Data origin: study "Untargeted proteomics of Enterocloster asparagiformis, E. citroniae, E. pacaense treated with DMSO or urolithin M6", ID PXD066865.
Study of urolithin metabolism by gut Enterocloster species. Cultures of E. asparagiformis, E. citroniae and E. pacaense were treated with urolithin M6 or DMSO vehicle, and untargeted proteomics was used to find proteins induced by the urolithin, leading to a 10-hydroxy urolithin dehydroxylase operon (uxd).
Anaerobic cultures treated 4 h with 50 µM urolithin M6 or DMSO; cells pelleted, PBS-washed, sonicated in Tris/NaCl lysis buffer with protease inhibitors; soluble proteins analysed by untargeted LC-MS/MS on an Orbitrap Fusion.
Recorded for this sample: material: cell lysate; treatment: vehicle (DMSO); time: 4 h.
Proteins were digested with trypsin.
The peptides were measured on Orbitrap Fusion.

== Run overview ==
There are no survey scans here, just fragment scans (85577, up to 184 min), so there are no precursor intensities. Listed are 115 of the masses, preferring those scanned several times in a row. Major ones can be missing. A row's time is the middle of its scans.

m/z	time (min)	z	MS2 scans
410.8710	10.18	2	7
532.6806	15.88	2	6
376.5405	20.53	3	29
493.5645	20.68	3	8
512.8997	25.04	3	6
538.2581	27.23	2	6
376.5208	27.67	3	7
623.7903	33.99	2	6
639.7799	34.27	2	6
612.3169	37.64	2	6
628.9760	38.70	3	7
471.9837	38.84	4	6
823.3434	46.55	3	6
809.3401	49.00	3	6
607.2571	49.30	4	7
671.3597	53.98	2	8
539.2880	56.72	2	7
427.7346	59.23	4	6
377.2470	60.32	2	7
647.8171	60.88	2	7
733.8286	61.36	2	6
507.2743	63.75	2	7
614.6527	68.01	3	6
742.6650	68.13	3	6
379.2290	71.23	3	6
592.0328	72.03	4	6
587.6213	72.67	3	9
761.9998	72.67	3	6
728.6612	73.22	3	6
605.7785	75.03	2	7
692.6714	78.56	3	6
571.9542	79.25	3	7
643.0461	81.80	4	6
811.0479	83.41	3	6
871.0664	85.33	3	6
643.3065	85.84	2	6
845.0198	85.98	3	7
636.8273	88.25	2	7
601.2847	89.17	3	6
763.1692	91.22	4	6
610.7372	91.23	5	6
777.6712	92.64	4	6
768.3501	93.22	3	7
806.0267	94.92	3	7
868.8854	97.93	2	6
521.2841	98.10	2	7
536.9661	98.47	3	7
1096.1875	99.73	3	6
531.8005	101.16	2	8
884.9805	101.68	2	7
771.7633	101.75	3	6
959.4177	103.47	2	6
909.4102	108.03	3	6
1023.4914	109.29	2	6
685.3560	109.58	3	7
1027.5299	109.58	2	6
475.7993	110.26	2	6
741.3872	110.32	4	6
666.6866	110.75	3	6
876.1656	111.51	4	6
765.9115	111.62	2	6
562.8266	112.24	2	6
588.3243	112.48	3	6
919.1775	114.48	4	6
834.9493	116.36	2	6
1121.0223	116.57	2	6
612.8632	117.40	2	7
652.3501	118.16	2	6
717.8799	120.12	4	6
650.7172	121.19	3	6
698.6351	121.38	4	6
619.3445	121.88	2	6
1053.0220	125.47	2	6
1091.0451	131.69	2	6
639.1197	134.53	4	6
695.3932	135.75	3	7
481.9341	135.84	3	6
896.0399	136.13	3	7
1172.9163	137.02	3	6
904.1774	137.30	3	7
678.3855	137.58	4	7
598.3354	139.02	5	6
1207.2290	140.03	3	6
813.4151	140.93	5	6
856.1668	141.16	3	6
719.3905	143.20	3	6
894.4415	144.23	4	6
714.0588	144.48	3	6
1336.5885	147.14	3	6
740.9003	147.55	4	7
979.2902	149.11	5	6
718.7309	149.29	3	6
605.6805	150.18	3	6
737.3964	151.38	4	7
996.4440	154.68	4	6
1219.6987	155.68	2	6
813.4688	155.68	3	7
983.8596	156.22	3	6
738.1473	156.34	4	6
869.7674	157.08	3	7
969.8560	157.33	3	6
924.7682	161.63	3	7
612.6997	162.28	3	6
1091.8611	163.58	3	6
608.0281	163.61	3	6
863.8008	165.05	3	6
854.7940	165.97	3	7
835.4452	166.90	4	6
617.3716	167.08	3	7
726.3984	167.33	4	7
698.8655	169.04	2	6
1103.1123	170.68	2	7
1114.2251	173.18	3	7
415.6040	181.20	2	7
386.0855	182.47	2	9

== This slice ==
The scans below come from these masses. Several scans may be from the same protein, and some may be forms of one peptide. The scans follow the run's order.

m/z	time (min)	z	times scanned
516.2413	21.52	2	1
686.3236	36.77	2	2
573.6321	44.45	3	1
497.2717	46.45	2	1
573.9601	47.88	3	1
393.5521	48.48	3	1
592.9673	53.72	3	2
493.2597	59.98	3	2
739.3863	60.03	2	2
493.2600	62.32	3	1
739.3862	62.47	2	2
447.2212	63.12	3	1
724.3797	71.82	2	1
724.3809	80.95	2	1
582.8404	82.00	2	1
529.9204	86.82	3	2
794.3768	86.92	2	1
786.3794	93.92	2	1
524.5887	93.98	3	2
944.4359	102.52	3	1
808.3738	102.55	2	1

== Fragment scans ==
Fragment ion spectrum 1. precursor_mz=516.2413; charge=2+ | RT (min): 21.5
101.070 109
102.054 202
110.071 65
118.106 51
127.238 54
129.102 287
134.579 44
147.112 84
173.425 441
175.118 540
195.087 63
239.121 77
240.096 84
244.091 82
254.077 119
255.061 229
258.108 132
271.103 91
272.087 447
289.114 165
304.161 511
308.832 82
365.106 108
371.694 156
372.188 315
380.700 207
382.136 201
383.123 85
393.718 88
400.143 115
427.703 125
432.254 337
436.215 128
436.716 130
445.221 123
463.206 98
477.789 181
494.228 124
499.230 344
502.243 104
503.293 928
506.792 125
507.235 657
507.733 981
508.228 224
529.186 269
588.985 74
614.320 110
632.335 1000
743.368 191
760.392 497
Fragment annotation:
- 175.118: y1
- 304.161: y2
- 432.254: y3
- 503.293: y4
- 632.335: y5
- 760.392: y6
- 380.700: y6^2
- 445.221: y7^2
- 272.087: b2
- 400.143: b3
- 529.186: b4
- 614.320: y5-H2O
- 743.368: y6-NH3
- 371.694: y6-H2O^2
- 372.188: y6-NH3^2
- 436.215: y7-H2O^2
- 254.077: b2-H2O
- 255.061: b2-NH3
- 382.136: b3-H2O
- 383.123: b3-NH3
- 244.091: a2
- 507.235: parent-H2O^2
- 240.096: EQ-H2O internal
- 258.108: EQ internal
- 101.070: immonium Q
- 102.054: immonium E
- 436.716: y7-H2O^2+i
Top hit: [Formyl]-NEQEAKER
Posterior probability: 0.85
Protein: Pyruvate synthase (nifJ, C0D1Y1, [Clostridium] asparagiforme)

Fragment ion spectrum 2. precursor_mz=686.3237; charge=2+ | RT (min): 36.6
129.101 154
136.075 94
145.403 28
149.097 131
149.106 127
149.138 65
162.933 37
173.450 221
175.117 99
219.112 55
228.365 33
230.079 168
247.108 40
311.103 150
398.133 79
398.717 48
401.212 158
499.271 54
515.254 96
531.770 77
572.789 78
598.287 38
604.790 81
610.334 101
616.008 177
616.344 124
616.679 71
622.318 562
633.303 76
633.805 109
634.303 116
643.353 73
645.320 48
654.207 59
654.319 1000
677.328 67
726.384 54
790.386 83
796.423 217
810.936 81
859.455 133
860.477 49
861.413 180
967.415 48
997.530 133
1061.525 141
Fragment annotation:
- 175.117: y1
- 401.212: y3
- 515.254: y4
- 643.353: y5
- 790.386: y6
- 861.413: y7
- 1061.525: y9
- 604.790: y10^2
- 311.103: b2
- 398.133: b3
- 726.384: y6-CH4SO
- 997.530: y9-CH4SO
- 572.789: y10-CH4SO^2
- 247.108: b2-CH4SO
- 654.319: parent-CH4SO^2
- 677.328: parent-H2O^2
- 136.075: immonium Y
Top hit: YM[Oxidation]SLAM[Oxidation]KNPER
Posterior probability: 0.99
Protein: Pyruvate synthase (nifJ, C0D1Y1, [Clostridium] asparagiforme)

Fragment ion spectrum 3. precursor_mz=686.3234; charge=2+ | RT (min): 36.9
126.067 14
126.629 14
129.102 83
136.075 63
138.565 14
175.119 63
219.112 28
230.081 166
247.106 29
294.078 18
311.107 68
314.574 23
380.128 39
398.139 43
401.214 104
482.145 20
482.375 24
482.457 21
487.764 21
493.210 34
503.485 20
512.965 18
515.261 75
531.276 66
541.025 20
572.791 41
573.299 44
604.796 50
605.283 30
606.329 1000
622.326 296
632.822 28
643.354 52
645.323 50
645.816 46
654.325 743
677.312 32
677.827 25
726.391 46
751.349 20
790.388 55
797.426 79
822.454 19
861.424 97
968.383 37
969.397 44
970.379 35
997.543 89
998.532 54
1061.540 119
Same precursor as scan 2 and at about the same time. Recurring here: scan 2's y1, y3, y4, y5, y6, y7, y9 and y10^2.
Fragment annotation:
- 175.119: y1
- 401.214: y3
- 515.261: y4
- 643.354: y5
- 790.388: y6
- 861.424: y7
- 487.764: y8^2
- 1061.540: y9
- 531.276: y9^2
- 604.796: y10^2
- 311.107: b2
- 398.139: b3
- 726.391: y6-CH4SO
- 797.426: y7-CH4SO
- 997.543: y9-CH4SO
- 572.791: y10-CH4SO^2
- 247.106: b2-CH4SO
- 380.128: b3-H2O
- 493.210: b4-H2O
- 654.325: parent-CH4SO^2
- 677.312: parent-H2O^2
- 136.075: immonium Y
Top hit: YM[Oxidation]SLAM[Oxidation]KNPER
Posterior probability: 0.99
Protein: Pyruvate synthase (nifJ, C0D1Y1, [Clostridium] asparagiforme)

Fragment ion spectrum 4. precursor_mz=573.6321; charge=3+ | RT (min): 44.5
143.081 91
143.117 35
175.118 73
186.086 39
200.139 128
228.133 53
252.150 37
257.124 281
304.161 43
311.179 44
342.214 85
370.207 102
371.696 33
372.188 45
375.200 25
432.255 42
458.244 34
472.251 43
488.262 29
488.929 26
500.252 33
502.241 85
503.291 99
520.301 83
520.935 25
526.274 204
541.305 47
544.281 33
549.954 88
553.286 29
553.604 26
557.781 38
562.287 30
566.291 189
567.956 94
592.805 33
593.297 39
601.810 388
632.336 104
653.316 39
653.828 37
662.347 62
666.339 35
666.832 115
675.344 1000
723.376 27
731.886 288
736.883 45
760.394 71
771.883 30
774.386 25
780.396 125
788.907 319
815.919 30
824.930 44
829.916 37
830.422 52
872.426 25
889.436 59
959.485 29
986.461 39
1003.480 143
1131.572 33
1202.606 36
Relative to scan 1, the neutral mass is about 687.41 Da heavier. Shared peaks include that scan's y1, y2, y3, y4, y5 and y6. Moved by the same mass, divided by the ion's charge: scan 1's b2 to 959.485 (b9 here), y7^2 to 788.907 (y13^2 here).
Fragment annotation:
- 175.118: y1
- 304.161: y2
- 432.255: y3
- 503.291: y4
- 252.150: y4^2
- 632.336: y5
- 760.394: y6
- 889.436: y7
- 1003.480: y8
- 502.241: y8^2
- 1131.572: y9
- 566.291: y9^2
- 1202.606: y10
- 601.810: y10^2
- 675.344: y11^2
- 731.886: y12^2
- 488.262: y12^3
- 788.907: y13^2
- 526.274: y13^3
- 549.954: y14^3
- 143.081: b2
- 257.124: b3
- 370.207: b4
- 959.485: b9
- 544.281: b10^2
- 371.696: y6-H2O^2
- 372.188: y6-NH3^2
- 986.461: y8-NH3
- 557.781: y9-NH3^2
- 592.805: y10-H2O^2
- 593.297: y10-NH3^2
- 666.339: y11-H2O^2
- 666.832: y11-NH3^2
- 723.376: y12-NH3^2
- 780.396: y13-NH3^2
- 815.919: y14-NH3^2
- 500.252: b5-NH3
- 342.214: a4
- 567.956: parent-NH3^3
- 186.086: AN internal
- 200.139: AK internal
- 228.133: NL internal
- 375.200: NLF internal
Top hit: AANLFAKNEQEAKER
Posterior probability: 0.99
Protein: Pyruvate synthase (nifJ, C0D1Y1, [Clostridium] asparagiforme)

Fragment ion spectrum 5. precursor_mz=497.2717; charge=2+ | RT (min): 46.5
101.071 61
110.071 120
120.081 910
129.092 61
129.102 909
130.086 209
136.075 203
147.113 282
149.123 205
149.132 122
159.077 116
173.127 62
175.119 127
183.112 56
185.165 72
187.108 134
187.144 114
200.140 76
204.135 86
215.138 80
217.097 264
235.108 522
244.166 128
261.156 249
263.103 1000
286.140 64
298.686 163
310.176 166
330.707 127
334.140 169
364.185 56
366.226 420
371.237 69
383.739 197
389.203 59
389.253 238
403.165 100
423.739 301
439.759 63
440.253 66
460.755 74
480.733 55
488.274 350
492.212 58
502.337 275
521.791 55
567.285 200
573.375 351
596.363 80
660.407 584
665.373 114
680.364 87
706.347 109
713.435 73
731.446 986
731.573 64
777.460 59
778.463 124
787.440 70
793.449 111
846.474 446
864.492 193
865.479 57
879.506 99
Fragment annotation:
- 147.113: y1
- 204.135: y2
- 261.156: y3
- 389.253: y4
- 502.337: y5
- 573.375: y6
- 660.407: y7
- 330.707: y7^2
- 731.446: y8
- 366.226: y8^2
- 846.474: y9
- 423.739: y9^2
- 263.103: b2
- 334.140: b3
- 492.212: b5
- 129.102: y1-H2O
- 130.086: y1-NH3
- 187.108: y2-NH3
- 713.435: y8-H2O
- 403.165: b4-H2O
- 235.108: a2
- 488.274: parent-H2O^2
- 159.077: AS internal
- 120.081: immonium F
Top hit: FDASAIKGGK
Posterior probability: 0.99
Protein: Glycerophosphodiester phosphodiesterase family protein (CLOSTASPAR_04832, C0D6D5, [Clostridium] asparagiforme)

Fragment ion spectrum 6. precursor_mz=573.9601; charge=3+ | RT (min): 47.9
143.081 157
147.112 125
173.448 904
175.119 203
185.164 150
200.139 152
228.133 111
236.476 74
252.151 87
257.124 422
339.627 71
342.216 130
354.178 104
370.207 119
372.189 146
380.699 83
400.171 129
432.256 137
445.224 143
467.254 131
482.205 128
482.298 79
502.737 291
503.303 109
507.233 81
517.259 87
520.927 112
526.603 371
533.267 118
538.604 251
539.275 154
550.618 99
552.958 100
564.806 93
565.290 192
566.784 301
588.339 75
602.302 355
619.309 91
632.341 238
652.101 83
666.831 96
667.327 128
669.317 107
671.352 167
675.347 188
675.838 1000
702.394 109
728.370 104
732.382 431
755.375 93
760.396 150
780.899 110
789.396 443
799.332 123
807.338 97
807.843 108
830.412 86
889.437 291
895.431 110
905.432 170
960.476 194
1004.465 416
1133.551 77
Compared with scan 4, this peptide measures about 0.98 Da heavier. Shared peaks include scan 4's b4, y1, y3, y4, y4^2, y5, y6 and y7. Shifted by that mass, divided by the ion's charge: that scan's b9 to 960.476, y8 to 1004.465, y8^2 to 502.737, y9^2 to 566.784, y10^2 to 602.302.
Fragment annotation:
- 175.119: y1
- 432.256: y3
- 503.303: y4
- 252.151: y4^2
- 632.341: y5
- 760.396: y6
- 380.699: y6^2
- 889.437: y7
- 445.224: y7^2
- 1004.465: y8
- 502.737: y8^2
- 566.784: y9^2
- 602.302: y10^2
- 675.838: y11^2
- 732.382: y12^2
- 789.396: y13^2
- 526.603: y13^3
- 143.081: b2
- 257.124: b3
- 370.207: b4
- 960.476: b9
- 372.189: y6-NH3^2
- 666.831: y11-H2O^2
- 667.327: y11-NH3^2
- 780.899: y13-NH3^2
- 342.216: a4
- 200.139: AK internal
- 228.133: NL internal
Top hit: AANLFAKN[Deamidated]EQEAKER
Posterior probability: 0.99
Protein: Pyruvate synthase (nifJ, C0D1Y1, [Clostridium] asparagiforme)

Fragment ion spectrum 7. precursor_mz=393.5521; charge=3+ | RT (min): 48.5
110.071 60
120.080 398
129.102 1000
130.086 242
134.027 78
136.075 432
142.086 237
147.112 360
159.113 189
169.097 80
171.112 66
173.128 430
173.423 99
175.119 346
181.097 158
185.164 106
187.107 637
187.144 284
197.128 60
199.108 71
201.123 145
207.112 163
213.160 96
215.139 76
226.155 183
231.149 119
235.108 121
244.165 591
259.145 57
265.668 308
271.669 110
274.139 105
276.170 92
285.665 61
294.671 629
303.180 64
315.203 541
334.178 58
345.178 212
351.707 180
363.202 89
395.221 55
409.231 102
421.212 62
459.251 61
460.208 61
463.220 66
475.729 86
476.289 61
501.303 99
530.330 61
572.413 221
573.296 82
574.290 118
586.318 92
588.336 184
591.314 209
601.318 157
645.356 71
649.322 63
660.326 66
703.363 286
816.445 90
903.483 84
Fragment annotation:
- 147.112: y1
- 244.165: y2
- 315.203: y3
- 501.303: y4
- 588.336: y5
- 294.671: y5^2
- 703.363: y6
- 816.445: y7
- 903.483: y8
- 276.170: b2
- 363.202: b3
- 476.289: b4
- 591.314: b5
- 129.102: y1-H2O
- 130.086: y1-NH3
- 226.155: y2-H2O
- 285.665: y5-H2O^2
- 259.145: b2-NH3
- 574.290: b5-NH3
- 345.178: SK[Carboxymethyl]A internal
- 463.220: FSLD internal
- 120.080: immonium F
Top hit: KFSLDSK[Carboxymethyl]APK
Posterior probability: 0.75
Protein: Pyruvate synthase (nifJ, C0D1Y1, [Clostridium] asparagiforme), if the peptide is right

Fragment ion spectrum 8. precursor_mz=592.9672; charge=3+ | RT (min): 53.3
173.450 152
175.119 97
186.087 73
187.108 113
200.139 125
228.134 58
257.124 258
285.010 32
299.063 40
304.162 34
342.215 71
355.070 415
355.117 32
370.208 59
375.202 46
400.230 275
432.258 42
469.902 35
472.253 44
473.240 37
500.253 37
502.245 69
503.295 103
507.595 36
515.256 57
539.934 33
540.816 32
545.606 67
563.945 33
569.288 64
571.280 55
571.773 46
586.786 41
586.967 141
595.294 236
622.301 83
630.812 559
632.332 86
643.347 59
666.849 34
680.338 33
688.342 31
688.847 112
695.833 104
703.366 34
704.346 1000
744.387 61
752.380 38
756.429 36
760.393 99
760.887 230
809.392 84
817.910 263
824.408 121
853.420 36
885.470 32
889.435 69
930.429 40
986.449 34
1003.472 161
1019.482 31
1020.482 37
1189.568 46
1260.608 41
Against scan 4, the neutral mass is about 58.01 Da heavier. The peaks in common include scan 4's y2, y3, y4, y5, y6, y7, y8 and y8^2. Shifted by that mass, divided by the ion's charge: scan 4's y9 to 1189.568, y9^2 to 595.294, y10 to 1260.608, y10^2 to 630.812, y11^2 to 704.346.
Fragment annotation:
- 175.119: y1
- 304.162: y2
- 432.258: y3
- 503.295: y4
- 632.332: y5
- 760.393: y6
- 889.435: y7
- 1003.472: y8
- 502.245: y8^2
- 1189.568: y9
- 595.294: y9^2
- 1260.608: y10
- 630.812: y10^2
- 704.346: y11^2
- 760.887: y12^2
- 507.595: y12^3
- 817.910: y13^2
- 545.606: y13^3
- 853.420: y14^2
- 569.288: y14^3
- 257.124: b3
- 370.208: b4
- 986.449: y8-NH3
- 586.786: y9-NH3^2
- 622.301: y10-NH3^2
- 695.833: y11-NH3^2
- 752.380: y12-NH3^2
- 809.392: y13-NH3^2
- 500.253: b5-NH3
- 342.215: a4
- 586.967: parent-H2O^3
- 186.087: AN internal
- 200.139: AK internal
- 228.134: NL internal
- 375.202: NLF internal
Top hit: AANLFAK[Carboxymethyl]NEQEAKER
Posterior probability: 0.75
Protein: Pyruvate synthase (nifJ, C0D1Y1, [Clostridium] asparagiforme), if the peptide is right

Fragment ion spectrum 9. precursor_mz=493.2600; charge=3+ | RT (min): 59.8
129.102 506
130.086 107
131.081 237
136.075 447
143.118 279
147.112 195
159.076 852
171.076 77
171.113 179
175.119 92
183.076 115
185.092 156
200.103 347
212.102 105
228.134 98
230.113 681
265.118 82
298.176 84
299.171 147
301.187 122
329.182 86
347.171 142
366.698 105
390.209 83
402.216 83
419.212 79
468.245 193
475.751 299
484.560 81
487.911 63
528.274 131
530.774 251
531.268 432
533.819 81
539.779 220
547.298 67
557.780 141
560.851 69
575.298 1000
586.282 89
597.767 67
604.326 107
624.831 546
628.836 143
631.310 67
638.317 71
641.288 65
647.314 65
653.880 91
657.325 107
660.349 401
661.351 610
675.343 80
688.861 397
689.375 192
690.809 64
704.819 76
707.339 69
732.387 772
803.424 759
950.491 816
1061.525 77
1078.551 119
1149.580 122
Fragment annotation:
- 147.112: y1
- 604.326: y5
- 661.351: y6
- 732.387: y7
- 366.698: y7^2
- 803.424: y8
- 402.216: y8^2
- 950.491: y9
- 475.751: y9^2
- 1078.551: y10
- 539.779: y10^2
- 1149.580: y11
- 575.298: y11^2
- 624.831: y12^2
- 660.349: y13^2
- 688.861: y14^2
- 159.076: b2
- 230.113: b3
- 329.182: b4
- 528.274: b6
- 675.343: b7
- 129.102: y1-H2O
- 130.086: y1-NH3
- 1061.525: y10-NH3
- 530.774: y10-H2O^2
- 531.268: y10-NH3^2
- 212.102: b3-H2O
- 131.081: a2
- 301.187: a4
- 143.118: AV-CO internal
- 171.113: AV internal
- 200.103: AQ internal
- 228.134: GAV internal
- 299.171: VAQ internal
- 347.171: AQF internal
Top hit: TGAVAQFAAGGK[Carboxymethyl]DVK
Posterior probability: 0.55
Protein: Pyruvate synthase (nifJ, C0D1Y1, [Clostridium] asparagiforme), if the peptide is right

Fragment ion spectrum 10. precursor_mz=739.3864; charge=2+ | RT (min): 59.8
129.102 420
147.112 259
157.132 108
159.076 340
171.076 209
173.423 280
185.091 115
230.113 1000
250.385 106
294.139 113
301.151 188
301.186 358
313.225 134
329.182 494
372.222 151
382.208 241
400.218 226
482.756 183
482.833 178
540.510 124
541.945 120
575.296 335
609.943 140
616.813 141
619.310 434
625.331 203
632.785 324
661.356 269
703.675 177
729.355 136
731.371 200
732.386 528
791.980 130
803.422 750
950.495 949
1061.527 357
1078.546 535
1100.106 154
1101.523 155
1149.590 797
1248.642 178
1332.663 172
Fragment annotation:
- 147.112: y1
- 661.356: y6
- 732.386: y7
- 803.422: y8
- 950.495: y9
- 1078.546: y10
- 1149.590: y11
- 575.296: y11^2
- 1248.642: y12
- 159.076: b2
- 230.113: b3
- 329.182: b4
- 400.218: b5
- 129.102: y1-H2O
- 1061.527: y10-NH3
- 382.208: b5-H2O
- 729.355: b8-NH3
- 301.186: a4
- 372.222: a5
- 301.151: GGK[Carboxymethyl] internal
Top hit: TGAVAQFAAGGK[Carboxymethyl]DVK
Posterior probability: 0.70
Protein: Pyruvate synthase (nifJ, C0D1Y1, [Clostridium] asparagiforme), if the peptide is right

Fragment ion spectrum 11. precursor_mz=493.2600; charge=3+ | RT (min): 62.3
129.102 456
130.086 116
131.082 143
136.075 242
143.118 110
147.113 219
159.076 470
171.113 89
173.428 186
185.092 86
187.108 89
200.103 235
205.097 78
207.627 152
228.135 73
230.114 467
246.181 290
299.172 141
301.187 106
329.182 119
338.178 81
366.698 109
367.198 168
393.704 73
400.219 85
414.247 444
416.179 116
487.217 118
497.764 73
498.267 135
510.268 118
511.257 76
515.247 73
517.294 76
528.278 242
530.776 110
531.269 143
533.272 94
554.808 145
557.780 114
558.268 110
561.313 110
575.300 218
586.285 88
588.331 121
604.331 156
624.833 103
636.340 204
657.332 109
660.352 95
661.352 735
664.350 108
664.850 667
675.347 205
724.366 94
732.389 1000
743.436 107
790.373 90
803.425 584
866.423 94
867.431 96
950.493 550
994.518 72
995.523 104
Fragment annotation:
- 147.113: y1
- 246.181: y2
- 604.331: y5
- 661.352: y6
- 732.389: y7
- 366.698: y7^2
- 803.425: y8
- 950.493: y9
- 575.300: y11^2
- 624.833: y12^2
- 660.352: y13^2
- 159.076: b2
- 230.114: b3
- 329.182: b4
- 400.219: b5
- 528.278: b6
- 675.347: b7
- 129.102: y1-H2O
- 130.086: y1-NH3
- 393.704: y8-NH3^2
- 530.776: y10-H2O^2
- 531.269: y10-NH3^2
- 510.268: b6-H2O
- 511.257: b6-NH3
- 657.332: b7-H2O
- 131.082: a2
- 301.187: a4
- 143.118: AV-CO internal
- 171.113: AV internal
- 200.103: AQ internal
- 228.135: GAV internal
- 299.172: VAQ internal
- 416.179: GGK[Carboxymethyl]D internal
Top hit: TGAVAQFAAGGK[Carboxymethyl]DVK
Posterior probability: 0.70
Protein: Pyruvate synthase (nifJ, C0D1Y1, [Clostridium] asparagiforme), if the peptide is right

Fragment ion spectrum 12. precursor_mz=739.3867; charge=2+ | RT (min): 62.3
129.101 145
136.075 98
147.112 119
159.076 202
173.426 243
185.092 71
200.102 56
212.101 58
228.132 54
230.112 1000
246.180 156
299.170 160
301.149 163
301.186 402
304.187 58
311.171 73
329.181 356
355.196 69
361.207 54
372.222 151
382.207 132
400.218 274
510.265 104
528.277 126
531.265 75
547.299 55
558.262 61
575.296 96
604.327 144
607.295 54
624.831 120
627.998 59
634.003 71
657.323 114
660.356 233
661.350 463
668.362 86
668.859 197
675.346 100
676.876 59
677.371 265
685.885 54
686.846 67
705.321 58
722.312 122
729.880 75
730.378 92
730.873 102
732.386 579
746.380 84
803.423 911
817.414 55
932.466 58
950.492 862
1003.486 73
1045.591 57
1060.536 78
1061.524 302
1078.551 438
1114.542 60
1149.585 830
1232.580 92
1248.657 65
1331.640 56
Fragment annotation:
- 147.112: y1
- 246.180: y2
- 361.207: y3
- 604.327: y5
- 661.350: y6
- 732.386: y7
- 803.423: y8
- 950.492: y9
- 1078.551: y10
- 1149.585: y11
- 575.296: y11^2
- 1248.657: y12
- 624.831: y12^2
- 159.076: b2
- 230.112: b3
- 329.181: b4
- 400.218: b5
- 528.277: b6
- 675.346: b7
- 746.380: b8
- 817.414: b9
- 1232.580: b13
- 129.101: y1-H2O
- 1060.536: y10-H2O
- 1061.524: y10-NH3
- 531.265: y10-NH3^2
- 212.101: b3-H2O
- 311.171: b4-H2O
- 382.207: b5-H2O
- 510.265: b6-H2O
- 301.186: a4
- 372.222: a5
- 730.378: parent-H2O^2
- 730.873: parent-NH3^2
- 200.102: AQ internal
- 228.132: GAV internal
- 299.170: VAQ internal
- 301.149: GGK[Carboxymethyl] internal
Top hit: TGAVAQFAAGGK[Carboxymethyl]DVK
Posterior probability: 0.75
Protein: Pyruvate synthase (nifJ, C0D1Y1, [Clostridium] asparagiforme), if the peptide is right

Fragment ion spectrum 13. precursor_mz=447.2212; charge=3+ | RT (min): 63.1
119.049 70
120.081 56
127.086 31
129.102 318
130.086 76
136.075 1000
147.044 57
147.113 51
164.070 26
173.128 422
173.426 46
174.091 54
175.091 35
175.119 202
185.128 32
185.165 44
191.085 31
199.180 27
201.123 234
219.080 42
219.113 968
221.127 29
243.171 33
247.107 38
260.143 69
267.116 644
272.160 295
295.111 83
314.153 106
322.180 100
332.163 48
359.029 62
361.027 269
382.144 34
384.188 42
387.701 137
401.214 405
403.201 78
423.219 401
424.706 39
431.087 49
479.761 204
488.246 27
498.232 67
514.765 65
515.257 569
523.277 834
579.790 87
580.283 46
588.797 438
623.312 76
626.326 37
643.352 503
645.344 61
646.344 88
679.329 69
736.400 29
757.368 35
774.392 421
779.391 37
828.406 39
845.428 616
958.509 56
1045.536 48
Relative to scan 3, this peptide measures about 31.99 Da lighter. Recurring here: that scan's y1, y3, y4 and y5. Moved by the same mass, divided by the ion's charge: scan 3's y10^2 to 588.797.
Fragment annotation:
- 175.119: y1
- 401.214: y3
- 515.257: y4
- 643.352: y5
- 322.180: y5^2
- 774.392: y6
- 387.701: y6^2
- 845.428: y7
- 423.219: y7^2
- 958.509: y8
- 479.761: y8^2
- 1045.536: y9
- 523.277: y9^2
- 588.797: y10^2
- 295.111: b2
- 382.144: b3
- 384.188: y3-NH3
- 498.232: y4-NH3
- 626.326: y5-NH3
- 757.368: y6-NH3
- 828.406: y7-NH3
- 514.765: y9-NH3^2
- 579.790: y10-H2O^2
- 580.283: y10-NH3^2
- 267.116: a2
- 173.128: SL-CO internal
- 185.128: LA internal
- 191.085: MS-CO internal
- 201.123: SL internal
- 219.080: MS internal
- 260.143: MK internal
- 272.160: SLA internal
- 314.153: MSL-H2O internal
- 332.163: MSL internal
- 403.201: MSLA internal
- 136.075: immonium Y
Top hit: YMSLAMKNPER
Posterior probability: 0.99
Protein: Pyruvate synthase (nifJ, C0D1Y1, [Clostridium] asparagiforme)

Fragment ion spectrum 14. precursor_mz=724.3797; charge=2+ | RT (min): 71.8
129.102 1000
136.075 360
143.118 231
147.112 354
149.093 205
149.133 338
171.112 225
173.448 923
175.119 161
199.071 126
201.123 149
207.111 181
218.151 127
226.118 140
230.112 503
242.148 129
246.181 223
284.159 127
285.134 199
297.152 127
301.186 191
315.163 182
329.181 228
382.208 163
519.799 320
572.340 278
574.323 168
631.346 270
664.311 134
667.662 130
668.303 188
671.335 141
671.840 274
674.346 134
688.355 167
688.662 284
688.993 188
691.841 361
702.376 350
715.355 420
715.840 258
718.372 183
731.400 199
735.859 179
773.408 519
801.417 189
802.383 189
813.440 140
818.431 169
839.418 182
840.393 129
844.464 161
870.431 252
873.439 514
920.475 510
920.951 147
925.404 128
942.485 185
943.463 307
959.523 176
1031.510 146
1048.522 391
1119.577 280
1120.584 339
Fragment annotation:
- 147.112: y1
- 246.181: y2
- 574.323: y5
- 631.346: y6
- 702.376: y7
- 773.408: y8
- 920.475: y9
- 1048.522: y10
- 1119.577: y11
- 230.112: b3
- 329.181: b4
- 129.102: y1-H2O
- 1031.510: y10-NH3
- 382.208: b5-H2O
- 301.186: a4
- 242.148: AVA internal
- 1120.584: y11+i
Top hit: TGAVAQFAAGGK[Formyl]DVK
Posterior probability: 0.90
Protein: Pyruvate synthase (nifJ, C0D1Y1, [Clostridium] asparagiforme)

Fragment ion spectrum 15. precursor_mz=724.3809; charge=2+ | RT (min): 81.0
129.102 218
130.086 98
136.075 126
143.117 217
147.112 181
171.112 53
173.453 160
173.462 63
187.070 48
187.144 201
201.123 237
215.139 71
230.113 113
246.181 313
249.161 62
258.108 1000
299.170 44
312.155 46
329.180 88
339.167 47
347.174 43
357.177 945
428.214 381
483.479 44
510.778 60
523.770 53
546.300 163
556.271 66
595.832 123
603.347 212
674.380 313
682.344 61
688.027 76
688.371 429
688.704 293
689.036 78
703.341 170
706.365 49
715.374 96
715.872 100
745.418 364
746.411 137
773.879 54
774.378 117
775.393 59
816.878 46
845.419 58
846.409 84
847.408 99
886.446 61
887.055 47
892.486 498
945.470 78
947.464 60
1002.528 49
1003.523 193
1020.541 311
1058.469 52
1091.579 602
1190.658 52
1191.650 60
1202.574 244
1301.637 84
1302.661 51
Fragment annotation:
- 147.112: y1
- 246.181: y2
- 603.347: y6
- 674.380: y7
- 745.418: y8
- 892.486: y9
- 1020.541: y10
- 510.778: y10^2
- 1091.579: y11
- 546.300: y11^2
- 1190.658: y12
- 595.832: y12^2
- 187.070: b2
- 258.108: b3
- 357.177: b4
- 428.214: b5
- 556.271: b6
- 703.341: b7
- 774.378: b8
- 845.419: b9
- 1202.574: b13
- 1301.637: b14
- 129.102: y1-H2O
- 130.086: y1-NH3
- 329.180: y7-NH3^2
- 1002.528: y10-H2O
- 1003.523: y10-NH3
- 339.167: b4-H2O
- 230.113: a3
- 715.374: parent-H2O^2
- 715.872: parent-NH3^2
- 143.117: AV-CO internal
- 171.112: AV internal
- 299.170: VAQ internal
Top hit: [Formyl]-TGAVAQFAAGGKDVK
Posterior probability: 0.80
Alternatives: T[Formyl]GAVAQFAAGGKDVK (confidence 0.05)
Protein: Pyruvate synthase (nifJ, C0D1Y1, [Clostridium] asparagiforme)

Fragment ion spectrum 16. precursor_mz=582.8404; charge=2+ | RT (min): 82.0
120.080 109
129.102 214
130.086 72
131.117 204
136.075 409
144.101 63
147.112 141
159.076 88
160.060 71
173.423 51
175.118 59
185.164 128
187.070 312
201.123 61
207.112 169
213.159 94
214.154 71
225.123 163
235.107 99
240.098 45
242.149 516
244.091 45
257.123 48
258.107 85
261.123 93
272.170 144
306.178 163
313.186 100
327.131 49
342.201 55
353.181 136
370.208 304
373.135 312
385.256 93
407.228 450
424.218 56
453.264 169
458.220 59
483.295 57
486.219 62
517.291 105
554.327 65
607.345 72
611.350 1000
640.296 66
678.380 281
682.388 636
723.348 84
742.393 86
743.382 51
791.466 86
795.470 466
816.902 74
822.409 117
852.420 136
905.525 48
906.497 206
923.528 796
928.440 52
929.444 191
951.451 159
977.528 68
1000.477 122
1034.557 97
Fragment annotation:
- 175.118: y1
- 272.170: y2
- 385.256: y3
- 611.350: y5
- 306.178: y5^2
- 682.388: y6
- 795.470: y7
- 923.528: y8
- 242.149: b2
- 370.208: b3
- 483.295: b4
- 554.327: b5
- 905.525: y8-H2O
- 906.497: y8-NH3
- 453.264: y8-H2O^2
- 1034.557: y9-NH3
- 517.291: y9-H2O^2
- 225.123: b2-NH3
- 353.181: b3-NH3
- 214.154: a2
- 257.123: QQ internal
- 313.186: QLA internal
Top hit: LQQLAPEIPR
Posterior probability: 0.99
Protein: Glycerophosphodiester phosphodiesterase family protein (CLOSTASPAR_04832, C0D6D5, [Clostridium] asparagiforme)

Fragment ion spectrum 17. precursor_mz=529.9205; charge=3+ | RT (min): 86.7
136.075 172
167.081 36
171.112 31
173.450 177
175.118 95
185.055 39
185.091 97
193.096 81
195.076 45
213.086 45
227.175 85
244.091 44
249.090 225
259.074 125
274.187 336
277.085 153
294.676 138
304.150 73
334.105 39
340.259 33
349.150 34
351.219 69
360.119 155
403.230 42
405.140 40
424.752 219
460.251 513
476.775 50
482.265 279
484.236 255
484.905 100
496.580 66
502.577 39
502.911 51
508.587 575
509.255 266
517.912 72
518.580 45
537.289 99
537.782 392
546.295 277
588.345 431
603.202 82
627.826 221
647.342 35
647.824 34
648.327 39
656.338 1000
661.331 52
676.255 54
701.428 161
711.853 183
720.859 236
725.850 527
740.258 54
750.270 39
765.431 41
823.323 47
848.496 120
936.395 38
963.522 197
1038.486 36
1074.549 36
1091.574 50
Fragment annotation:
- 175.118: y1
- 274.187: y2
- 403.230: y3
- 460.251: y4
- 588.345: y5
- 294.676: y5^2
- 701.428: y6
- 351.219: y6^2
- 848.496: y7
- 424.752: y7^2
- 963.522: y8
- 482.265: y8^2
- 1091.574: y9
- 546.295: y9^2
- 627.826: y10^2
- 656.338: y11^2
- 720.859: y12^2
- 277.085: b2
- 334.105: b3
- 740.258: b6
- 1074.549: y9-NH3
- 537.289: y9-H2O^2
- 537.782: y9-NH3^2
- 647.824: y11-NH3^2
- 711.853: y12-H2O^2
- 213.086: b2-CH4SO
- 259.074: b2-H2O
- 676.255: b6-CH4SO
- 823.323: b7-CH4SO
- 249.090: a2
- 508.587: parent-CH4SO^3
- 244.091: QD internal
- 349.150: GYQ internal
- 136.075: immonium Y
- 648.327: y11-NH3^2+i
Top hit: M[Oxidation]EGYQDFLKGEVR
Posterior probability: 0.99
Protein: Pyruvate synthase (nifJ, C0D1Y1, [Clostridium] asparagiforme)

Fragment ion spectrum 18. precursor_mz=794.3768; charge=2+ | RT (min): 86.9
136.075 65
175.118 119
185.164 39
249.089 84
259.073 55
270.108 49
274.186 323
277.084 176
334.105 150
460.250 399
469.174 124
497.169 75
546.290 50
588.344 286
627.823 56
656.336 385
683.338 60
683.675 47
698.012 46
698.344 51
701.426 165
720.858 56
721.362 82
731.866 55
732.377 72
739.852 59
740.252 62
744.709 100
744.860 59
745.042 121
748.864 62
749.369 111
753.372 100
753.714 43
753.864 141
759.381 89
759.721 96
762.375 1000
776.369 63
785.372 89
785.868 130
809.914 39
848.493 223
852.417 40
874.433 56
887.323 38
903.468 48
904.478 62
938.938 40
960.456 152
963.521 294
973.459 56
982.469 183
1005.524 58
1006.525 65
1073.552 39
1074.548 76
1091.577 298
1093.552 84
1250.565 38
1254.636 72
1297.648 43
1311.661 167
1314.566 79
Same neutral mass as scan 17, in a different charge state and at about the same time. The peaks in common include that scan's y6, y7, y8, y9, y9^2, y10^2, y11^2 and y12^2.
Fragment annotation:
- 175.118: y1
- 274.186: y2
- 460.250: y4
- 588.344: y5
- 701.426: y6
- 848.493: y7
- 963.521: y8
- 1091.577: y9
- 546.290: y9^2
- 1254.636: y10
- 627.823: y10^2
- 1311.661: y11
- 656.336: y11^2
- 720.858: y12^2
- 277.084: b2
- 334.105: b3
- 497.169: b4
- 740.252: b6
- 887.323: b7
- 1314.566: b11
- 1074.548: y9-NH3
- 259.073: b2-H2O
- 270.108: b3-CH4SO
- 1250.565: b11-CH4SO
- 249.089: a2
- 469.174: a4
- 762.375: parent-CH4SO^2
- 785.372: parent-H2O^2
- 785.868: parent-NH3^2
- 136.075: immonium Y
- 721.362: y12^2+i
Top hit: M[Oxidation]EGYQDFLKGEVR
Posterior probability: 0.99
Protein: Pyruvate synthase (nifJ, C0D1Y1, [Clostridium] asparagiforme)

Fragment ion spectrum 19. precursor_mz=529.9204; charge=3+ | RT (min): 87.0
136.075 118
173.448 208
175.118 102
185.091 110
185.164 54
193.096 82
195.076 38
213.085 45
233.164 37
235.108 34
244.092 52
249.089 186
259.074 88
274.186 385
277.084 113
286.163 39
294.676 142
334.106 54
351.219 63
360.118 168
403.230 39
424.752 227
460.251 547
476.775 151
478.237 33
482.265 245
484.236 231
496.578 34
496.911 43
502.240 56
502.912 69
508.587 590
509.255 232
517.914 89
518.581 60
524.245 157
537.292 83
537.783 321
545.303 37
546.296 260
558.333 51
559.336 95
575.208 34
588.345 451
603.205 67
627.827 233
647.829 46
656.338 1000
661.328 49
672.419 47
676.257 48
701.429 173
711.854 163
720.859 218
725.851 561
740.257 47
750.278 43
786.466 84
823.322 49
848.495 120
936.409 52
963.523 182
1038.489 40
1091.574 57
The same precursor as scan 17 and at about the same time. Shared peaks include that scan's y7^2, y8, y8^2, y9, y9^2, y10^2, y11^2 and y12^2.
Fragment annotation:
- 175.118: y1
- 274.186: y2
- 403.230: y3
- 460.251: y4
- 588.345: y5
- 294.676: y5^2
- 701.429: y6
- 351.219: y6^2
- 848.495: y7
- 424.752: y7^2
- 963.523: y8
- 482.265: y8^2
- 1091.574: y9
- 546.296: y9^2
- 627.827: y10^2
- 656.338: y11^2
- 720.859: y12^2
- 277.084: b2
- 334.106: b3
- 740.257: b6
- 286.163: y5-NH3^2
- 537.292: y9-H2O^2
- 537.783: y9-NH3^2
- 647.829: y11-NH3^2
- 711.854: y12-H2O^2
- 213.085: b2-CH4SO
- 259.074: b2-H2O
- 676.257: b6-CH4SO
- 823.322: b7-CH4SO
- 936.409: b8-CH4SO
- 249.089: a2
- 508.587: parent-CH4SO^3
- 524.245: parent-NH3^3
- 244.092: QD internal
- 136.075: immonium Y
Top hit: M[Oxidation]EGYQDFLKGEVR
Posterior probability: 0.99
Protein: Pyruvate synthase (nifJ, C0D1Y1, [Clostridium] asparagiforme)

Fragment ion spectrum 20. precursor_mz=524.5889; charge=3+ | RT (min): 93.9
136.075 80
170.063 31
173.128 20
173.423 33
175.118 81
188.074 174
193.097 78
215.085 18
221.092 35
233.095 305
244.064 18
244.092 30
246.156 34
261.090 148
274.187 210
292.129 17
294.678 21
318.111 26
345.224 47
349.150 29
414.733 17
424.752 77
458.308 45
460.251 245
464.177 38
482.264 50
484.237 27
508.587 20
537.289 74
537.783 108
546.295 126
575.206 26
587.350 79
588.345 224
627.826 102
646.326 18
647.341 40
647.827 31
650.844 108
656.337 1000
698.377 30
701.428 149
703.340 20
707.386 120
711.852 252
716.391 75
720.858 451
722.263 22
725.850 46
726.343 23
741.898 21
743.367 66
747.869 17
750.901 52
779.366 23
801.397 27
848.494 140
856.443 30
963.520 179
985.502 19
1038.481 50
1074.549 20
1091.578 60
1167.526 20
Compared with scan 18, the neutral mass is about 15.99 Da lighter. Recurring here: scan 18's y6, y7, y8, y9, y9^2, y10^2, y11^2 and y12^2. Shifted by that mass: scan 18's b2 to 261.090, b3 to 318.111.
Fragment annotation:
- 175.118: y1
- 274.187: y2
- 460.251: y4
- 588.345: y5
- 294.678: y5^2
- 701.428: y6
- 848.494: y7
- 424.752: y7^2
- 963.520: y8
- 482.264: y8^2
- 1091.578: y9
- 546.295: y9^2
- 627.826: y10^2
- 656.337: y11^2
- 720.858: y12^2
- 261.090: b2
- 318.111: b3
- 1074.549: y9-NH3
- 537.289: y9-H2O^2
- 537.783: y9-NH3^2
- 647.827: y11-NH3^2
- 711.852: y12-H2O^2
- 233.095: a2
- 193.097: GY-CO internal
- 221.092: GY internal
- 244.092: QD internal
- 292.129: YQ internal
- 349.150: GYQ internal
- 464.177: GYQD internal
- 136.075: immonium Y
Top hit: MEGYQDFLKGEVR
Posterior probability: 0.99
Protein: Pyruvate synthase (nifJ, C0D1Y1, [Clostridium] asparagiforme)

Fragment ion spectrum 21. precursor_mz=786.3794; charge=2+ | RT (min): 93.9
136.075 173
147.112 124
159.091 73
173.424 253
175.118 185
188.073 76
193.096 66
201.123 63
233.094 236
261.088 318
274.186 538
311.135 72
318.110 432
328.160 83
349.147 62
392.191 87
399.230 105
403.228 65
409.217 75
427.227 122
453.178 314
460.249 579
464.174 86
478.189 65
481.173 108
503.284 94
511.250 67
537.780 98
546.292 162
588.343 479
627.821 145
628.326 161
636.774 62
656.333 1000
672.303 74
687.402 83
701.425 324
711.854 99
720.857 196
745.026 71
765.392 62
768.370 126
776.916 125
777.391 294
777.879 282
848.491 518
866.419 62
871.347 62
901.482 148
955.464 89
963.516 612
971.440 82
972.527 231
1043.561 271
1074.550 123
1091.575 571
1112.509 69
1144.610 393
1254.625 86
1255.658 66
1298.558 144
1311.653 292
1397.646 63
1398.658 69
The same neutral mass as scan 20, in a different charge state and at about the same time. Shared peaks include that scan's y6, y7, y8, y9, y9^2, y10^2, y11^2 and y12^2.
Fragment annotation:
- 175.118: y1
- 274.186: y2
- 403.228: y3
- 460.249: y4
- 588.343: y5
- 701.425: y6
- 848.491: y7
- 963.516: y8
- 1091.575: y9
- 546.292: y9^2
- 627.821: y10^2
- 1311.653: y11
- 656.333: y11^2
- 720.857: y12^2
- 261.088: b2
- 318.110: b3
- 481.173: b4
- 1112.509: b9
- 1298.558: b11
- 1074.550: y9-NH3
- 537.780: y9-NH3^2
- 711.854: y12-H2O^2
- 233.094: a2
- 453.178: a4
- 349.147: GYQ internal
- 464.174: GYQD internal
- 478.189: EGYQ internal
- 136.075: immonium Y
- 628.326: y10^2+i
Top hit: MEGYQDFLKGEVR
Posterior probability: 0.99
Protein: Pyruvate synthase (nifJ, C0D1Y1, [Clostridium] asparagiforme)

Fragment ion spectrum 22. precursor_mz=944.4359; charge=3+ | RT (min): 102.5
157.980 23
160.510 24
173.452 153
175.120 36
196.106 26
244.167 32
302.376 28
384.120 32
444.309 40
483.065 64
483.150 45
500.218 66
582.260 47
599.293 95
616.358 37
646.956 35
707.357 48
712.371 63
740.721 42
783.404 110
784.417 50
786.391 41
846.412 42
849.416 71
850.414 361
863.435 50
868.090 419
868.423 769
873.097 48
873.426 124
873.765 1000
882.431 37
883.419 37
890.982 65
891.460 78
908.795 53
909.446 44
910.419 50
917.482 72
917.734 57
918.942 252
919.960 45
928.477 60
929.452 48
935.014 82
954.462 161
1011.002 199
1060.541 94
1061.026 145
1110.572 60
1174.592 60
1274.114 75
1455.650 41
Fragment annotation: no assignments
Top hit: unassigned

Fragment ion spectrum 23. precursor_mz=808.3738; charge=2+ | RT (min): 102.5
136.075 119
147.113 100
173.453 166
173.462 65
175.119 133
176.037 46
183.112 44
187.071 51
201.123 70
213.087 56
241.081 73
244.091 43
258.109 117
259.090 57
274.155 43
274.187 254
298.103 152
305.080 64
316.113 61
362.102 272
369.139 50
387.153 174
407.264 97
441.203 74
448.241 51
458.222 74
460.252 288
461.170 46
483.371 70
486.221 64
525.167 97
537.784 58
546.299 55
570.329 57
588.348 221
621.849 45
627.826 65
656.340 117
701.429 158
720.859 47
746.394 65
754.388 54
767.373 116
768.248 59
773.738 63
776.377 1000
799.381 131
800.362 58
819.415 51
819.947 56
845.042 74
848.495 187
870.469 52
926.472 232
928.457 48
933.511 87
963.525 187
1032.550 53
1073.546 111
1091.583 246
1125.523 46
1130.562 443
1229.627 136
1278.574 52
Against scan 17, the neutral mass is about 27.99 Da heavier. The peaks in common include scan 17's y6, y7, y8, y9, y9^2, y10^2, y11^2 and y12^2. Shifted by that mass: that scan's b2 to 305.080, b3 to 362.102, b6 to 768.248.
Fragment annotation:
- 175.119: y1
- 274.187: y2
- 460.252: y4
- 588.348: y5
- 701.429: y6
- 848.495: y7
- 963.525: y8
- 1091.583: y9
- 546.299: y9^2
- 627.826: y10^2
- 656.340: y11^2
- 720.859: y12^2
- 176.037: b1
- 305.080: b2
- 362.102: b3
- 525.167: b4
- 768.248: b6
- 570.329: y5-H2O
- 537.784: y9-NH3^2
- 241.081: b2-CH4SO
- 298.103: b3-CH4SO
- 461.170: b4-CH4SO
- 776.377: parent-CH4SO^2
- 136.075: immonium Y
Top hit: [Formyl]-M[Oxidation]EGYQDFLKGEVR
Posterior probability: 0.90
Protein: Pyruvate synthase (nifJ, C0D1Y1, [Clostridium] asparagiforme)

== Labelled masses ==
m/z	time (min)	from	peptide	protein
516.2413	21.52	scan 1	[Formyl]-NEQEAKER	nifJ
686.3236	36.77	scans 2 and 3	YM[Oxidation]SLAM[Oxidation]KNPER	nifJ
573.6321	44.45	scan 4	AANLFAKNEQEAKER	nifJ
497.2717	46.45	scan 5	FDASAIKGGK	Glycerophosphodiester phosphodiesterase family protein (C0D6D5)
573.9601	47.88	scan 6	AANLFAKN[Deamidated]EQEAKER	nifJ
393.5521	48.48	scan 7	KFSLDSK[Carboxymethyl]APK (uncertain)	nifJ, if the peptide is right
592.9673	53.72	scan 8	AANLFAK[Carboxymethyl]NEQEAKER (uncertain)	nifJ, if the peptide is right
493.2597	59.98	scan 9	TGAVAQFAAGGK[Carboxymethyl]DVK (uncertain)	nifJ, if the peptide is right
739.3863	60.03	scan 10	TGAVAQFAAGGK[Carboxymethyl]DVK (uncertain)	nifJ, if the peptide is right
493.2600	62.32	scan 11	TGAVAQFAAGGK[Carboxymethyl]DVK (uncertain)	nifJ, if the peptide is right
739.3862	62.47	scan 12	TGAVAQFAAGGK[Carboxymethyl]DVK (uncertain)	nifJ, if the peptide is right
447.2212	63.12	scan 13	YMSLAMKNPER	nifJ
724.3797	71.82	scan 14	TGAVAQFAAGGK[Formyl]DVK	nifJ
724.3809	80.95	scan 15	[Formyl]-TGAVAQFAAGGKDVK (site uncertain)	nifJ
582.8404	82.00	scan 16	LQQLAPEIPR	Glycerophosphodiester phosphodiesterase family protein (C0D6D5)
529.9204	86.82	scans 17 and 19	M[Oxidation]EGYQDFLKGEVR	nifJ
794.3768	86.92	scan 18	M[Oxidation]EGYQDFLKGEVR	nifJ
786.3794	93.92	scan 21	MEGYQDFLKGEVR	nifJ
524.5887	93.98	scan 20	MEGYQDFLKGEVR	nifJ
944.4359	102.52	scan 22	unassigned	-
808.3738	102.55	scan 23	[Formyl]-M[Oxidation]EGYQDFLKGEVR	nifJ

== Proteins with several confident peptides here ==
- Scans 1, 2, 3, 4, 6, 13, 14, 15, 17, 18, 19, 20, 21 and 23: 5 peptides of Pyruvate synthase (nifJ, C0D1Y1, [Clostridium] asparagiforme). These scans cover residues 553-567 and 664-702 of its 716 residues. Scans 7, 8, 9, 10, 11 and 12 may belong here too.
- Scans 5 and 16: 2 peptides of Glycerophosphodiester phosphodiesterase family protein (CLOSTASPAR_04832, C0D6D5, [Clostridium] asparagiforme). These scans cover residues 74-83 and 150-159 of its 244 residues.